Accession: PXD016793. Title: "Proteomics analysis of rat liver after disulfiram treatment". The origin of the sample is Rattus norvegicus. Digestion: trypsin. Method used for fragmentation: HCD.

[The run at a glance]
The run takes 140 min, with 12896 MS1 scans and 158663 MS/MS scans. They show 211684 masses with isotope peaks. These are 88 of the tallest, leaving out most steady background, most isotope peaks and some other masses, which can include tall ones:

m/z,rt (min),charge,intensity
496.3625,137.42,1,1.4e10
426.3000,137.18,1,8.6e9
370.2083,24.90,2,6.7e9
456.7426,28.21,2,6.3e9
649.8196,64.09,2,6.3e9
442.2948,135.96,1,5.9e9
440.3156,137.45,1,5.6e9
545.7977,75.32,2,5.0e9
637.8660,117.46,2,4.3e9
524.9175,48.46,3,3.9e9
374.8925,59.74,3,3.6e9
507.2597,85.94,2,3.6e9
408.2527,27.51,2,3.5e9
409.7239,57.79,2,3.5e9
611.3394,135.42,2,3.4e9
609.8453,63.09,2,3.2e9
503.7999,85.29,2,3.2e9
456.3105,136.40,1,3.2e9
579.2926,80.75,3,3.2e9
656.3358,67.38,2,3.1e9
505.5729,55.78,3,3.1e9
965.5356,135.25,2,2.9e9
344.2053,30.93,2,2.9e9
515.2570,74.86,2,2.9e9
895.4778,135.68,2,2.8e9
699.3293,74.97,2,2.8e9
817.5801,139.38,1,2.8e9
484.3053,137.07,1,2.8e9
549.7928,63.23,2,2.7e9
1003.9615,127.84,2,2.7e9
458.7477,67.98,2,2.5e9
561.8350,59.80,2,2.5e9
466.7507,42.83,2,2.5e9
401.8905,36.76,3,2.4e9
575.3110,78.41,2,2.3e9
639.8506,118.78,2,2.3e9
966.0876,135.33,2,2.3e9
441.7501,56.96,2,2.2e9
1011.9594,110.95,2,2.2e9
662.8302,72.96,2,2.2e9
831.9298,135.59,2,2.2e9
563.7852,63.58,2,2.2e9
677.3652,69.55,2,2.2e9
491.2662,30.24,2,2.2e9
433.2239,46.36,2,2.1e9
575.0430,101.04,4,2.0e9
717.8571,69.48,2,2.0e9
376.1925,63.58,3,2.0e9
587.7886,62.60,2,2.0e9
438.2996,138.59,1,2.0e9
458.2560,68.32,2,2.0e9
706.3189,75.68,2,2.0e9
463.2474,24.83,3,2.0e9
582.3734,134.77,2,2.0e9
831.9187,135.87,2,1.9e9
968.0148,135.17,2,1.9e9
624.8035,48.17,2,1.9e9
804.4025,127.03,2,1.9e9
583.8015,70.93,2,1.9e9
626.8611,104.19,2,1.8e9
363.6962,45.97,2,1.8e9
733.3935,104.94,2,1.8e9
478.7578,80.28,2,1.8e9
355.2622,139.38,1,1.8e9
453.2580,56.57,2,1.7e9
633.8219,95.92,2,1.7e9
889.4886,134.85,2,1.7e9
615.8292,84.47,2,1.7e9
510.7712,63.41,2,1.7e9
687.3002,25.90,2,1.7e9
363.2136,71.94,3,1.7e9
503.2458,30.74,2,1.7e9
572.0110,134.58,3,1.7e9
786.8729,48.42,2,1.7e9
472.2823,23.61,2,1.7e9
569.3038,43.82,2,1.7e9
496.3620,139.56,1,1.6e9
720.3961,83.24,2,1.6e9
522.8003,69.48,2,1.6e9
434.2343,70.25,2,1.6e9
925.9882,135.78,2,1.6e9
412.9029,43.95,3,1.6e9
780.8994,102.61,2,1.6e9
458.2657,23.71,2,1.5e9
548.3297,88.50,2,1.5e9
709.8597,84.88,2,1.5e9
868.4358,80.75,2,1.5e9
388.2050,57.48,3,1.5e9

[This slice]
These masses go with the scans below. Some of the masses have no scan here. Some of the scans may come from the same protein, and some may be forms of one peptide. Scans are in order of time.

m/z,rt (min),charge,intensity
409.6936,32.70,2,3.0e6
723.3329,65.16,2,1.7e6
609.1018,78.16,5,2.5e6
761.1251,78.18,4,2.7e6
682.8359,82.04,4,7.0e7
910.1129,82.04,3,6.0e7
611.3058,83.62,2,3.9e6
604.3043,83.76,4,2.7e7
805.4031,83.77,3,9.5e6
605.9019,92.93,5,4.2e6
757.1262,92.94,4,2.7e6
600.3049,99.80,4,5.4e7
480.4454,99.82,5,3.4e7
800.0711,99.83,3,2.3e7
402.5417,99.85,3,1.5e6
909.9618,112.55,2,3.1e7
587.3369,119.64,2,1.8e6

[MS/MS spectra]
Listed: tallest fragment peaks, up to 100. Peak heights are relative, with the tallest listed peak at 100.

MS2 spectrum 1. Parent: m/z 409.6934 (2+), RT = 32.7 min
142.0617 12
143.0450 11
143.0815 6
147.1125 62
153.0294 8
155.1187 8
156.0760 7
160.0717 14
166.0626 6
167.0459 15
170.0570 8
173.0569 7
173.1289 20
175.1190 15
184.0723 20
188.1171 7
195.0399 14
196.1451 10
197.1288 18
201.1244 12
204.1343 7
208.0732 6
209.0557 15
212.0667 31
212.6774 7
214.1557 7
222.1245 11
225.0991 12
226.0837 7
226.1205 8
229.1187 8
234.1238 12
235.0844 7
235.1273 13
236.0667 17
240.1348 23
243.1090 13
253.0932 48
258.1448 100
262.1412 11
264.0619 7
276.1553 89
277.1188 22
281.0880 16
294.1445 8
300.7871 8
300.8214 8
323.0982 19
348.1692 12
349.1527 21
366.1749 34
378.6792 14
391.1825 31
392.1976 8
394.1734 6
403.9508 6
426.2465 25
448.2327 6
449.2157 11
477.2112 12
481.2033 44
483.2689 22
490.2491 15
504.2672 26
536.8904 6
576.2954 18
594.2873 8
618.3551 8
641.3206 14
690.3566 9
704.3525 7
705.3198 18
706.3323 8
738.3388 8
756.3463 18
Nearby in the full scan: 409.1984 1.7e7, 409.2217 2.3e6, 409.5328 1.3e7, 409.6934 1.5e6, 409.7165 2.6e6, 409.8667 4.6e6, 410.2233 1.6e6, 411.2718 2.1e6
Fragment ions: none
First choice: no confident match

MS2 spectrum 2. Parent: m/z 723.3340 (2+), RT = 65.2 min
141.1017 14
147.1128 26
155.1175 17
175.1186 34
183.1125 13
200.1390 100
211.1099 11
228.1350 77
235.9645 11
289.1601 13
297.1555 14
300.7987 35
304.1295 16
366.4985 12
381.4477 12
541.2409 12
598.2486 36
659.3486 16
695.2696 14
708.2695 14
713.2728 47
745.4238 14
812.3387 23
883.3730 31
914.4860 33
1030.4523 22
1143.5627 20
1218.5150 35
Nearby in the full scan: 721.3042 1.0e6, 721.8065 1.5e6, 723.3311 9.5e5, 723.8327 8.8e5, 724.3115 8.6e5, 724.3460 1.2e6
Fragment ions:
- 147.1128: y1
- 598.2486: y5
- 713.2728: y6
- 812.3387: y7
- 883.3730: y8
- 1030.4523: y9
- 1218.5150: y11
- 228.1350: b2
- 695.2696: y6-H2O
- 211.1099: b2-NH3
- 297.1555: b3-H2O
- 200.1390: a2
First choice: NLSTFAVDGKDC[+47.9847]K
Confidence: 0.80
From: ES1 protein homolog, mitochondrial (P56571), if the peptide is right

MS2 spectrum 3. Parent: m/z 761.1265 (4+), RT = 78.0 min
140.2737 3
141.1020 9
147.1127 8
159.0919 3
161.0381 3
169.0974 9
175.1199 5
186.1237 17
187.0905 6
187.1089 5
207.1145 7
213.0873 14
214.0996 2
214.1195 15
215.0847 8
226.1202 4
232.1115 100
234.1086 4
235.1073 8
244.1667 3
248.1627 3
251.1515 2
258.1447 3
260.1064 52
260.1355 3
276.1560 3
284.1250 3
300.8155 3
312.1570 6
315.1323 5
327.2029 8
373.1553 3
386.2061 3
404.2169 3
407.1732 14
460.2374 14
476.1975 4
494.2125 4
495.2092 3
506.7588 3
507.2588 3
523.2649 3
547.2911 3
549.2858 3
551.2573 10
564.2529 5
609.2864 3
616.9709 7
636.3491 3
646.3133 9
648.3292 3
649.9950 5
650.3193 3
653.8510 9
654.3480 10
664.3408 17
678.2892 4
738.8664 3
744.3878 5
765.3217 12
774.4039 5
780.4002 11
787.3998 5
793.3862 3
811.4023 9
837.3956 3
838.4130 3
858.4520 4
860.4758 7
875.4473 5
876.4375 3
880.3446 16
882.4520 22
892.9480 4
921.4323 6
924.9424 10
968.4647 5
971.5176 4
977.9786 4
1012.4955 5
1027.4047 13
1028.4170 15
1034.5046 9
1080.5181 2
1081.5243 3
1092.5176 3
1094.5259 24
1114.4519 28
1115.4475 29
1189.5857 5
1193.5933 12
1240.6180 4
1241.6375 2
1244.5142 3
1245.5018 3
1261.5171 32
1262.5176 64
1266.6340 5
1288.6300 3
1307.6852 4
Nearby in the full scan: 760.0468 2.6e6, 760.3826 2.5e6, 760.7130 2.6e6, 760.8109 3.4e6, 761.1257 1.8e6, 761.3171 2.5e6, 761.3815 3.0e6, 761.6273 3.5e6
Fragment ions:
- 147.1127: y1
- 276.1560: y2
- 460.2374: y4
- 646.3133: y6
- 774.4039: y7
- 875.4473: y8
- 1012.4955: y9
- 506.7588: y9++
- 1240.6180: y11
- 738.8664: y13++
- 876.4375: y15++
- 924.9424: y16++
- 616.9709: y16+++
- 649.9950: y17+++
- 1080.5181: y19++
- 1189.5857: y21++
- 793.3862: y21+++
- 315.1323: b4
- 551.2573: b6
- 664.3408: b7
- 811.4023: b8
- 882.4520: b9
- 1094.5259: b11
- 1193.5933: b12
- 258.1447: y2-H2O
- 892.9480: y16-CH4SO++
- 523.2649: a6
- 636.3491: a7
- 284.1250: int. APD
- 312.1570: int. PDV
- 373.1553: int. PQM[+15.9949]
- 507.2588: y9++ 13C
First choice: GGAEVHIFAPDVPQM[+15.9949]HVIDHTKGEPSEK
Confidence: 0.99
From: ES1 protein homolog, mitochondrial (P56571)
Probably mixed in: C[+57.0215]VFSFDSNC[+57.0215]QEK/2 at m/z 760.81, with b2 260.1064, y3 404.2169, b3 407.1732, y5 678.2892, y6 765.3217, y7 880.3446, y9 1114.4519, y10 1261.5171

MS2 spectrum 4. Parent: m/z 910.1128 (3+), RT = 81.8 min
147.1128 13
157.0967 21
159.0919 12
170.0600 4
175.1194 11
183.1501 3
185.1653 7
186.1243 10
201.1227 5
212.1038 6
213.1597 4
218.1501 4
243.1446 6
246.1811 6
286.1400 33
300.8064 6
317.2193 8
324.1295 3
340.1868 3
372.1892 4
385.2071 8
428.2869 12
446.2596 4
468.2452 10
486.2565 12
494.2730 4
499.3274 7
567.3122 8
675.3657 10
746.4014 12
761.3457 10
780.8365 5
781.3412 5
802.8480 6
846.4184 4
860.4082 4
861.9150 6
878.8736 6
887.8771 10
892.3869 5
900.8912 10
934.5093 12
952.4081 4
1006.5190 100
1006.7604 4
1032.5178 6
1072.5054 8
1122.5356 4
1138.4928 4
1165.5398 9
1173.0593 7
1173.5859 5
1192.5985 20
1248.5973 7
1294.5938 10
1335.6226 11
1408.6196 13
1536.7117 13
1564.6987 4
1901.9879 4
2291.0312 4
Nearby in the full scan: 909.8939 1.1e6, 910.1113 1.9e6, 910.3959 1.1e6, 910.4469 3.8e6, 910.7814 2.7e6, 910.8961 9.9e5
Fragment ions:
- 147.1128: y1
- 246.1811: y2
- 317.2193: y3
- 446.2596: y4
- 675.3657: y7
- 746.4014: y8
- 1006.5190: y10
- 1192.5985: y11
- 1072.5054: y20++
- 157.0967: b2
- 286.1400: b3
- 385.2071: b4
- 486.2565: b5
- 1165.5398: b11
- 1294.5938: b12
- 1408.6196: b14
- 1536.7117: b15
- 861.9150: b16++
- 468.2452: b5-H2O
- 567.3122: b6-H2O
- 186.1243: int. GK
- 201.1227: int. VT
- 243.1446: int. GGK
- 324.1295: int. GHE
- 372.1892: int. EGGK
- 159.0919: imm W
First choice: GVEVTVGHEQEEGGKWPYAGTAEAVK
Confidence: 0.99
From: ES1 protein homolog, mitochondrial (P56571)

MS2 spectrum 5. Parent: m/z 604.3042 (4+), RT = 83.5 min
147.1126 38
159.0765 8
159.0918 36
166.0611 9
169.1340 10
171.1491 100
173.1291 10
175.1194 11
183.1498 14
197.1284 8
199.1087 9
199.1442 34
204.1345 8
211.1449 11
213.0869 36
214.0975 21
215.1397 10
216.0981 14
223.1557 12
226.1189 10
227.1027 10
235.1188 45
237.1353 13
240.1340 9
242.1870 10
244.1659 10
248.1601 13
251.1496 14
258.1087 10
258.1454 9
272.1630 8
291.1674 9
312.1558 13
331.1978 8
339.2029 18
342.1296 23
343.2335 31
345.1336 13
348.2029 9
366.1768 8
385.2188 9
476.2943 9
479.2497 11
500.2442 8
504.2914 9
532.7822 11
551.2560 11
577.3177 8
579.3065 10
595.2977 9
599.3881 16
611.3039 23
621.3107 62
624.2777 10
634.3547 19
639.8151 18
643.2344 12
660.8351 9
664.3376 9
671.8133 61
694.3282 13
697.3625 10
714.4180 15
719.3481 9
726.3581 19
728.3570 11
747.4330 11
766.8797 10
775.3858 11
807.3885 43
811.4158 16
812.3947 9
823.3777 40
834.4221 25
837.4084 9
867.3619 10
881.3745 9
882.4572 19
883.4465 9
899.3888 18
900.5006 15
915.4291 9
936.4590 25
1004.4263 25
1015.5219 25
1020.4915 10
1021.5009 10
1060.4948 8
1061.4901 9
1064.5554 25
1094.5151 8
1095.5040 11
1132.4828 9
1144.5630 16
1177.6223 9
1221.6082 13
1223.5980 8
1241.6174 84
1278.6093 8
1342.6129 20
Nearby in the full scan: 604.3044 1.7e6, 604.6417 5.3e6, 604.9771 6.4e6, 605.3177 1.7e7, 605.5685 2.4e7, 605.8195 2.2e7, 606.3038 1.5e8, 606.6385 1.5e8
Relative to scan 3, the neutral mass is about 627.29 Da lighter. The peaks in common include that scan's b6, b7, b8, b9, b11 and y1. Moved by the same mass, divided by the ion's charge: scan 3's y8 to 248.1601 (y2 here), y16++ to 611.3039 (y10++ here), y19++ to 766.8797 (y13++ here).
Fragment ions:
- 147.1126: y1
- 248.1601: y2
- 385.2188: y3
- 500.2442: y4
- 1221.6082: y10
- 611.3039: y10++
- 660.8351: y11++
- 766.8797: y13++
- 551.2560: b6
- 664.3376: b7
- 811.4158: b8
- 882.4572: b9
- 1094.5151: b11
- 579.3065: y10-CH4SO++
First choice: GGAEVHIFAPDVPQM[+15.9949]HVIDHTK
Confidence: 0.90
From: ES1 protein homolog, mitochondrial (P56571)

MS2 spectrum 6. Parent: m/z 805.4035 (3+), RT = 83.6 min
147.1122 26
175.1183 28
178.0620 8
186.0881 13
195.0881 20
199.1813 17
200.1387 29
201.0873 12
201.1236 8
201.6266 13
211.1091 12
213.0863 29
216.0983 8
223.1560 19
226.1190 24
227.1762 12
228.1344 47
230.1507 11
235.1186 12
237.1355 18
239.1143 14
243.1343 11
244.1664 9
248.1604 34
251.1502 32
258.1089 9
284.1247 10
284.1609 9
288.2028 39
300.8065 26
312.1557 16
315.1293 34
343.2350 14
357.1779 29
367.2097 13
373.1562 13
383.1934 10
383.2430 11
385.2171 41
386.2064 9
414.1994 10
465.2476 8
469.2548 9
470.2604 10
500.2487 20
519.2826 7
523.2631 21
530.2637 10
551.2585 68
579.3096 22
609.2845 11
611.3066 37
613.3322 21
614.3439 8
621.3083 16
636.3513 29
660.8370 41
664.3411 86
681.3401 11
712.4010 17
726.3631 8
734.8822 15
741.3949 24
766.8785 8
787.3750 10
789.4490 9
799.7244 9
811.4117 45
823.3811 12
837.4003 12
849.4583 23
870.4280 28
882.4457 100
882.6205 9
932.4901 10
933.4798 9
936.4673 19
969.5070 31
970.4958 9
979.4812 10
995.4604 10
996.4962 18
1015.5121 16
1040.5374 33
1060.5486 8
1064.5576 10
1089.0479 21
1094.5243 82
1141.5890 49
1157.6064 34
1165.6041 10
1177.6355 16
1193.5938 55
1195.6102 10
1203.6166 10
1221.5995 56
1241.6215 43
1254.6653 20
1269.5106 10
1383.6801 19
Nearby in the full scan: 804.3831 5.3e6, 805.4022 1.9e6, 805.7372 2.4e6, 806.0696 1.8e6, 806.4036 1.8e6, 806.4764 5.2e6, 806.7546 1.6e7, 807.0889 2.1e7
Same neutral mass as scan 5, at another charge and at about the same time. Recurring here: scan 5's y1, y2, y3, y4, y10, y10++, y11++ and y13++.
Fragment ions:
- 147.1122: y1
- 248.1604: y2
- 385.2171: y3
- 500.2487: y4
- 613.3322: y5
- 712.4010: y6
- 849.4583: y7
- 996.4962: y8
- 1221.5995: y10
- 611.3066: y10++
- 660.8370: y11++
- 766.8785: y13++
- 932.4901: y16++
- 186.0881: b3
- 315.1293: b4
- 414.1994: b5
- 551.2585: b6
- 664.3411: b7
- 811.4117: b8
- 882.4457: b9
- 1094.5243: b11
- 1193.5938: b12
- 230.1507: y2-H2O
- 367.2097: y3-H2O
- 1060.5486: y9-CH4SO
- 1157.6064: y10-CH4SO
- 579.3096: y10-CH4SO++
- 734.8822: y13-CH4SO++
- 1141.5890: y20-H2O++
- 386.2064: a5
- 523.2631: a6
- 636.3513: a7
- 1165.6041: a12
- 799.7244: precursor-NH3+++
- 201.0873: int. AE
- 213.0863: int. PD
- 223.1560: int. HI-CO
- 226.1190: int. PQ
- 237.1355: int. VH
- 239.1143: int. HT
- 251.1502: int. HI
- 258.1089: int. GAE
- 284.1247: int. APD
- 312.1557: int. PDV
- 373.1562: int. PQM[+15.9949]
- 383.1934: int. APDV
- 465.2476: int. HVID
- 469.2548: int. HIFA
- 609.2845: int. PQM[+15.9949]HV
First choice: GGAEVHIFAPDVPQM[+15.9949]HVIDHTK
Confidence: 0.99
From: ES1 protein homolog, mitochondrial (P56571)
Probably mixed in: NLELTAVEGSDVHVK/2 at m/z 805.92, with b2 228.1344, b3 357.1779, y3 383.2430, b4 470.2604, y8 870.4280, y10 1040.5374, y12 1254.6653

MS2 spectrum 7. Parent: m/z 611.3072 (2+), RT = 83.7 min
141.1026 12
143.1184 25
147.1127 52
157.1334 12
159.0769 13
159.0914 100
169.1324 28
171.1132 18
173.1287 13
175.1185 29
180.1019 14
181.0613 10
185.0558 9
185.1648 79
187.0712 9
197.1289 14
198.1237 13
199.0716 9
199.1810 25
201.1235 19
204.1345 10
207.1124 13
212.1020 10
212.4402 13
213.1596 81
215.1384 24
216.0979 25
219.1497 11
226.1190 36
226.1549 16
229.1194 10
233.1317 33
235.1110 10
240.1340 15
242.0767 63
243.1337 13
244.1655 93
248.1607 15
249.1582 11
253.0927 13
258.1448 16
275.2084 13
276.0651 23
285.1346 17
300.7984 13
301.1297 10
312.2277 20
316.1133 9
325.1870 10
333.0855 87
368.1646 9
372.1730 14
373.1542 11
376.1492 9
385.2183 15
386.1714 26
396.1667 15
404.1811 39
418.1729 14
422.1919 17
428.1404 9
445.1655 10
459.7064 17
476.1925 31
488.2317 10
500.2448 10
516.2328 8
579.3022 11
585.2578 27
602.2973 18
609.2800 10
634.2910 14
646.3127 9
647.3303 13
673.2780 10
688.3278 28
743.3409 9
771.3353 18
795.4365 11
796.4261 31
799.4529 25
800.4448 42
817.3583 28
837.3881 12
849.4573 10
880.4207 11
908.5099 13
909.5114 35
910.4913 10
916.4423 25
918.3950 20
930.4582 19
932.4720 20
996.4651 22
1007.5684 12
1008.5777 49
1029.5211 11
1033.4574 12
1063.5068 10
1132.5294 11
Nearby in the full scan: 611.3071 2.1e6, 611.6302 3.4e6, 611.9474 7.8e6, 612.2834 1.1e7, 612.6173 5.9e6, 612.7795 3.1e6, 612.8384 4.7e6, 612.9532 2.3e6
Against scan 5, the neutral mass is about 1192.59 Da lighter. Shared peaks include scan 5's y1, y2, y3 and y4.
Fragment ions:
- 147.1127: y1
- 248.1607: y2
- 385.2183: y3
- 500.2448: y4
- 849.4573: y7
- 226.1190: b2
- 373.1542: b3
- 609.2800: b5
- 837.3881: b7
- 198.1237: a2
- 579.3022: precursor-CH4SO++
- 602.2973: precursor-H2O++
First choice: PQM[+15.9949]HVIDHTK
Confidence: 0.80
From: ES1 protein homolog, mitochondrial (P56571), if the peptide is right

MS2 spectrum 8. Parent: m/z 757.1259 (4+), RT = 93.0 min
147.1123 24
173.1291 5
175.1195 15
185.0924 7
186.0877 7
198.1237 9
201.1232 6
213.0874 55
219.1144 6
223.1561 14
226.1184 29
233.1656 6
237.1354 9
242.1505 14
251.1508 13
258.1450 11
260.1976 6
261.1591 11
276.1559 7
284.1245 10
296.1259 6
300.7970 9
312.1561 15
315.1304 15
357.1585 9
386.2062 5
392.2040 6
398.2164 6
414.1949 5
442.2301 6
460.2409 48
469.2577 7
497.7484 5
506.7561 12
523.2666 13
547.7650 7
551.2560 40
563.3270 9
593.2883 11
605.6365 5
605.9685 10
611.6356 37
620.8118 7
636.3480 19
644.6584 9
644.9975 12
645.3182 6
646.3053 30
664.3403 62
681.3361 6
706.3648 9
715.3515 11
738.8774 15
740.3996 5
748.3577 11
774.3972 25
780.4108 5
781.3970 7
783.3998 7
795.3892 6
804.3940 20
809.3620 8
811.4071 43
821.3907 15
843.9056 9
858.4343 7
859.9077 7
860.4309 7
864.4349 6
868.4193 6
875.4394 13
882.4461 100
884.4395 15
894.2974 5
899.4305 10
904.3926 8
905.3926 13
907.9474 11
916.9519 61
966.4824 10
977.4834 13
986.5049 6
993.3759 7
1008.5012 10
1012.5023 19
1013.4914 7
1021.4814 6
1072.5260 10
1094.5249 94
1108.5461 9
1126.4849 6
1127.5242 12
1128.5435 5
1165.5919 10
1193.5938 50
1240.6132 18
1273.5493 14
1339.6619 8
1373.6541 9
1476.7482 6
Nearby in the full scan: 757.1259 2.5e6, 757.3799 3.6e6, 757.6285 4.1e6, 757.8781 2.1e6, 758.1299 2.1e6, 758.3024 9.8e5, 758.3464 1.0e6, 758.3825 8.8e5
Against scan 3, this peptide measures about 16.00 Da lighter. The peaks in common include scan 3's y4, y6, y7, y8, y9, y9++, y11 and y13++. Shifted by that mass, divided by the ion's charge: scan 3's y15++ to 868.4193, y16++ to 916.9519, y16+++ to 611.6356, y17+++ to 644.6584, y19++ to 1072.5260.
Fragment ions:
- 147.1123: y1
- 276.1559: y2
- 460.2409: y4
- 646.3053: y6
- 774.3972: y7
- 875.4394: y8
- 1012.5023: y9
- 506.7561: y9++
- 1127.5242: y10
- 1240.6132: y11
- 620.8118: y11++
- 1476.7482: y13
- 738.8774: y13++
- 804.3940: y14++
- 868.4193: y15++
- 916.9519: y16++
- 611.6356: y16+++
- 966.4824: y17++
- 644.6584: y17+++
- 1072.5260: y19++
- 715.3515: y19+++
- 186.0877: b3
- 315.1304: b4
- 414.1949: b5
- 551.2560: b6
- 664.3403: b7
- 811.4071: b8
- 882.4461: b9
- 1094.5249: b11
- 547.7650: b11++
- 1193.5938: b12
- 843.9056: b16++
- 258.1450: y2-H2O
- 442.2301: y4-H2O
- 497.7484: y9-H2O++
- 795.3892: y14-H2O++
- 859.9077: y15-NH3++
- 907.9474: y16-H2O++
- 864.4349: b9-H2O
- 884.4395: b17-H2O++
- 636.3480: a7
- 1165.5919: a12
- 185.0924: int. PS
- 198.1237: int. PQ-CO
- 213.0874: int. PD
- 219.1144: int. FA
- 223.1561: int. HI-CO
- 226.1184: int. PQ
- 233.1656: int. IF-CO
- 237.1354: int. VH
- 251.1508: int. HI
- 261.1591: int. IF
- 284.1245: int. APD
- 312.1561: int. PDV
- 357.1585: int. PQM
- 398.2164: int. HIF
- 469.2577: int. HIFA
- 593.2883: int. PQMHV
- 706.3648: int. PQMHVI
- 644.9975: y17+++ 13C
First choice: GGAEVHIFAPDVPQMHVIDHTKGEPSEK
Confidence: 0.99
From: ES1 protein homolog, mitochondrial (P56571)

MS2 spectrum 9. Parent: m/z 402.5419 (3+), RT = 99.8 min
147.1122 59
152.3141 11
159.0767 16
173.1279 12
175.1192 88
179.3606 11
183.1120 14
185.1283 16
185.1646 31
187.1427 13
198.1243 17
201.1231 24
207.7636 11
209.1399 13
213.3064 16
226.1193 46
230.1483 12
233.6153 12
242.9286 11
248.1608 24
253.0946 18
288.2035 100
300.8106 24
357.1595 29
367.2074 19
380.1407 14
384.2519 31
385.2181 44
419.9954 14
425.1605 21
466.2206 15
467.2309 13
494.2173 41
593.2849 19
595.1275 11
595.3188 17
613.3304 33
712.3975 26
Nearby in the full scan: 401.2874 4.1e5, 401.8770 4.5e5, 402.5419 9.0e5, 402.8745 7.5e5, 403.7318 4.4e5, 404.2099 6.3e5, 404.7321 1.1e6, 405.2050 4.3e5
Compared with scan 5, this peptide measures about 1208.58 Da lighter. The peaks in common include that scan's y1, y2 and y3.
Fragment ions:
- 147.1122: y1
- 248.1608: y2
- 385.2181: y3
- 613.3304: y5
- 712.3975: y6
- 226.1193: b2
- 357.1595: b3
- 494.2173: b4
- 593.2849: b5
- 230.1483: y2-H2O
- 367.2074: y3-H2O
- 595.3188: y5-H2O
- 198.1243: a2
- 466.2206: a4
- 253.0946: int. DH
First choice: PQMHVIDHTK
Confidence: 0.99
From: ES1 protein homolog, mitochondrial (P56571)

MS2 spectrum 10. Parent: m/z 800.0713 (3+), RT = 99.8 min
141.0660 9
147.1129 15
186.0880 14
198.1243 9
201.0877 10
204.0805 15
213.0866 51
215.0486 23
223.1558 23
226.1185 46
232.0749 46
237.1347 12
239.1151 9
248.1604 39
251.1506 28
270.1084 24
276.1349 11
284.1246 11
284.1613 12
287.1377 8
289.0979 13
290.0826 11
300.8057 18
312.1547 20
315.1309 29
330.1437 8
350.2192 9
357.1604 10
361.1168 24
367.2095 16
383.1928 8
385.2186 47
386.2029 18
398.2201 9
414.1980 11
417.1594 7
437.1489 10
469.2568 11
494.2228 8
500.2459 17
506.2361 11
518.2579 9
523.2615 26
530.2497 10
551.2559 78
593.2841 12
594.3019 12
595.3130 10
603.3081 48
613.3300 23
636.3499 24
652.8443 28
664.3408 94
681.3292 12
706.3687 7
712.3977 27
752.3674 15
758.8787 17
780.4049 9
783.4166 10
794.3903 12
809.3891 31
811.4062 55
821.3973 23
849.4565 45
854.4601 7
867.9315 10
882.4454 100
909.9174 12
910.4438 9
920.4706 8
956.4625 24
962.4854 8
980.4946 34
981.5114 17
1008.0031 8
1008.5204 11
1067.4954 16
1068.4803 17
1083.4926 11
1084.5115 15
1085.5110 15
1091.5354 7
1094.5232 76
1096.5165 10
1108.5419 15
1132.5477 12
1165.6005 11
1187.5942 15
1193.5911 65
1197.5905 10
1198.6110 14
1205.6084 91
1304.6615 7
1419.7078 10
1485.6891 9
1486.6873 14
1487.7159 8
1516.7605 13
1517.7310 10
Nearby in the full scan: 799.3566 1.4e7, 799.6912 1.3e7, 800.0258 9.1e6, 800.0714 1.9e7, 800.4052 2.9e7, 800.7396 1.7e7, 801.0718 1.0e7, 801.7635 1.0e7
Against scan 5, this peptide measures about 16.00 Da lighter. Recurring here: that scan's b7, b8, b9, b11, y1, y2, y3 and y4. Shifted by that mass, divided by the ion's charge: scan 5's y10 to 1205.6084, y10++ to 603.3081, y11++ to 652.8443, y13++ to 758.8787.
Fragment ions:
- 147.1129: y1
- 248.1604: y2
- 385.2186: y3
- 500.2459: y4
- 613.3300: y5
- 712.3977: y6
- 849.4565: y7
- 980.4946: y8
- 1108.5419: y9
- 1205.6084: y10
- 603.3081: y10++
- 1304.6615: y11
- 652.8443: y11++
- 1419.7078: y12
- 1516.7605: y13
- 758.8787: y13++
- 794.3903: y14++
- 867.9315: y15++
- 186.0880: b3
- 315.1309: b4
- 414.1980: b5
- 551.2559: b6
- 276.1349: b6++
- 664.3408: b7
- 811.4062: b8
- 882.4454: b9
- 1094.5232: b11
- 1193.5911: b12
- 367.2095: y3-H2O
- 595.3130: y5-H2O
- 962.4854: y8-H2O
- 1091.5354: y9-NH3
- 1187.5942: y10-H2O
- 594.3019: y10-H2O++
- 386.2029: a5
- 523.2615: a6
- 636.3499: a7
- 783.4166: a8
- 1165.6005: a12
- 198.1243: int. PQ-CO
- 201.0877: int. AE
- 213.0866: int. PD
- 223.1558: int. HI-CO
- 226.1185: int. PQ
- 237.1347: int. VH
- 239.1151: int. HT
- 251.1506: int. HI
- 284.1246: int. APD
- 312.1547: int. PDV
- 350.2192: int. VHI
- 357.1604: int. PQM
- 383.1928: int. APDV
- 398.2201: int. HIF
- 469.2568: int. HIFA
- 593.2841: int. PQMHV
- 706.3687: int. PQMHVI
First choice: GGAEVHIFAPDVPQMHVIDHTK
Confidence: 0.99
From: ES1 protein homolog, mitochondrial (P56571)
Probably mixed in: AC[+57.0215]EFAGFQC[+57.0215]QIQFGPHNEQK/3 at m/z 799.36, with b2 232.0749, b3 361.1168, y4 518.2579, y6 752.3674, y7 809.3891, y8 956.4625, y9 1084.5115, y12 1485.6891

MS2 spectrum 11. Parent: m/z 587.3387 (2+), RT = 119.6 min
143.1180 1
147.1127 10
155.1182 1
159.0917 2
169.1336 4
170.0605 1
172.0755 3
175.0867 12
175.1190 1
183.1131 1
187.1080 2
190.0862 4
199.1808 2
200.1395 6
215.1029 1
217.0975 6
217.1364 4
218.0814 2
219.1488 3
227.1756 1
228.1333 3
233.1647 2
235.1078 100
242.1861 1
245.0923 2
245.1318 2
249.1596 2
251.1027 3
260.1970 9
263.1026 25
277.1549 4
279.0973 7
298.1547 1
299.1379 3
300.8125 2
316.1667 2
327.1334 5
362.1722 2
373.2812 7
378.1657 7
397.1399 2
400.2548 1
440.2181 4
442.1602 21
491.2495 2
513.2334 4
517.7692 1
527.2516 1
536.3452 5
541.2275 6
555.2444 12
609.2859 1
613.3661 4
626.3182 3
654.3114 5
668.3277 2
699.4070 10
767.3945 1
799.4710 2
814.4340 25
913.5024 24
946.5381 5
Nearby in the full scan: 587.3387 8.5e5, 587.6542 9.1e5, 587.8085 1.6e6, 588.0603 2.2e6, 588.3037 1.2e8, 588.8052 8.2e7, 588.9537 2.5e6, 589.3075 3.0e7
Fragment ions: none
First choice: not identified
Seems to contain ions of: DFVDYYLIK/2 at m/z 588.30, with y1 147.1127, y2 260.1970, b2 263.1026, b3 362.1722, y3 373.2812, y4 536.3452, y5 699.4070, y6 814.4340, y7 913.5024

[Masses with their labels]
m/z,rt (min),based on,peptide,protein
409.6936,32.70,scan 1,unknown,-
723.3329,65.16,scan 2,NLSTFAVDGKDC[+47.9847]K (uncertain),"ES1 protein homolog, mitochondrial (P56571), if the peptide is right"
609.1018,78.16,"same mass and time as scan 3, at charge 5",GGAEVHIFAPDVPQM[+15.9949]HVIDHTKGEPSEK,"ES1 protein homolog, mitochondrial (P56571)"
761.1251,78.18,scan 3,GGAEVHIFAPDVPQM[+15.9949]HVIDHTKGEPSEK,"ES1 protein homolog, mitochondrial (P56571)"
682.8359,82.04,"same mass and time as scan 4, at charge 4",GVEVTVGHEQEEGGKWPYAGTAEAVK,"ES1 protein homolog, mitochondrial (P56571)"
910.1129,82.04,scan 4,GVEVTVGHEQEEGGKWPYAGTAEAVK,"ES1 protein homolog, mitochondrial (P56571)"
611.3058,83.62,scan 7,PQM[+15.9949]HVIDHTK (uncertain),"ES1 protein homolog, mitochondrial (P56571), if the peptide is right"
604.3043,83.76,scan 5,GGAEVHIFAPDVPQM[+15.9949]HVIDHTK,"ES1 protein homolog, mitochondrial (P56571)"
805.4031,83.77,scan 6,GGAEVHIFAPDVPQM[+15.9949]HVIDHTK,"ES1 protein homolog, mitochondrial (P56571)"
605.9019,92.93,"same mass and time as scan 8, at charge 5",GGAEVHIFAPDVPQMHVIDHTKGEPSEK,"ES1 protein homolog, mitochondrial (P56571)"
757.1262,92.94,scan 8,GGAEVHIFAPDVPQMHVIDHTKGEPSEK,"ES1 protein homolog, mitochondrial (P56571)"
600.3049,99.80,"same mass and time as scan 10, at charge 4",GGAEVHIFAPDVPQMHVIDHTK,"ES1 protein homolog, mitochondrial (P56571)"
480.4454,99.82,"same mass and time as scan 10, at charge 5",GGAEVHIFAPDVPQMHVIDHTK,"ES1 protein homolog, mitochondrial (P56571)"
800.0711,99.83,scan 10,GGAEVHIFAPDVPQMHVIDHTK,"ES1 protein homolog, mitochondrial (P56571)"
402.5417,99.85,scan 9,PQMHVIDHTK,"ES1 protein homolog, mitochondrial (P56571)"
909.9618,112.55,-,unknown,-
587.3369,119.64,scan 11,unknown,-

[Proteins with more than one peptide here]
- Scans 3, 4, 5, 6, 8, 9 and 10: 4 peptides of ES1 protein homolog, mitochondrial (P56571). These scans cover residues 71-98 and 187-212 of its 266 residues. Scans 2 and 7 may belong here too.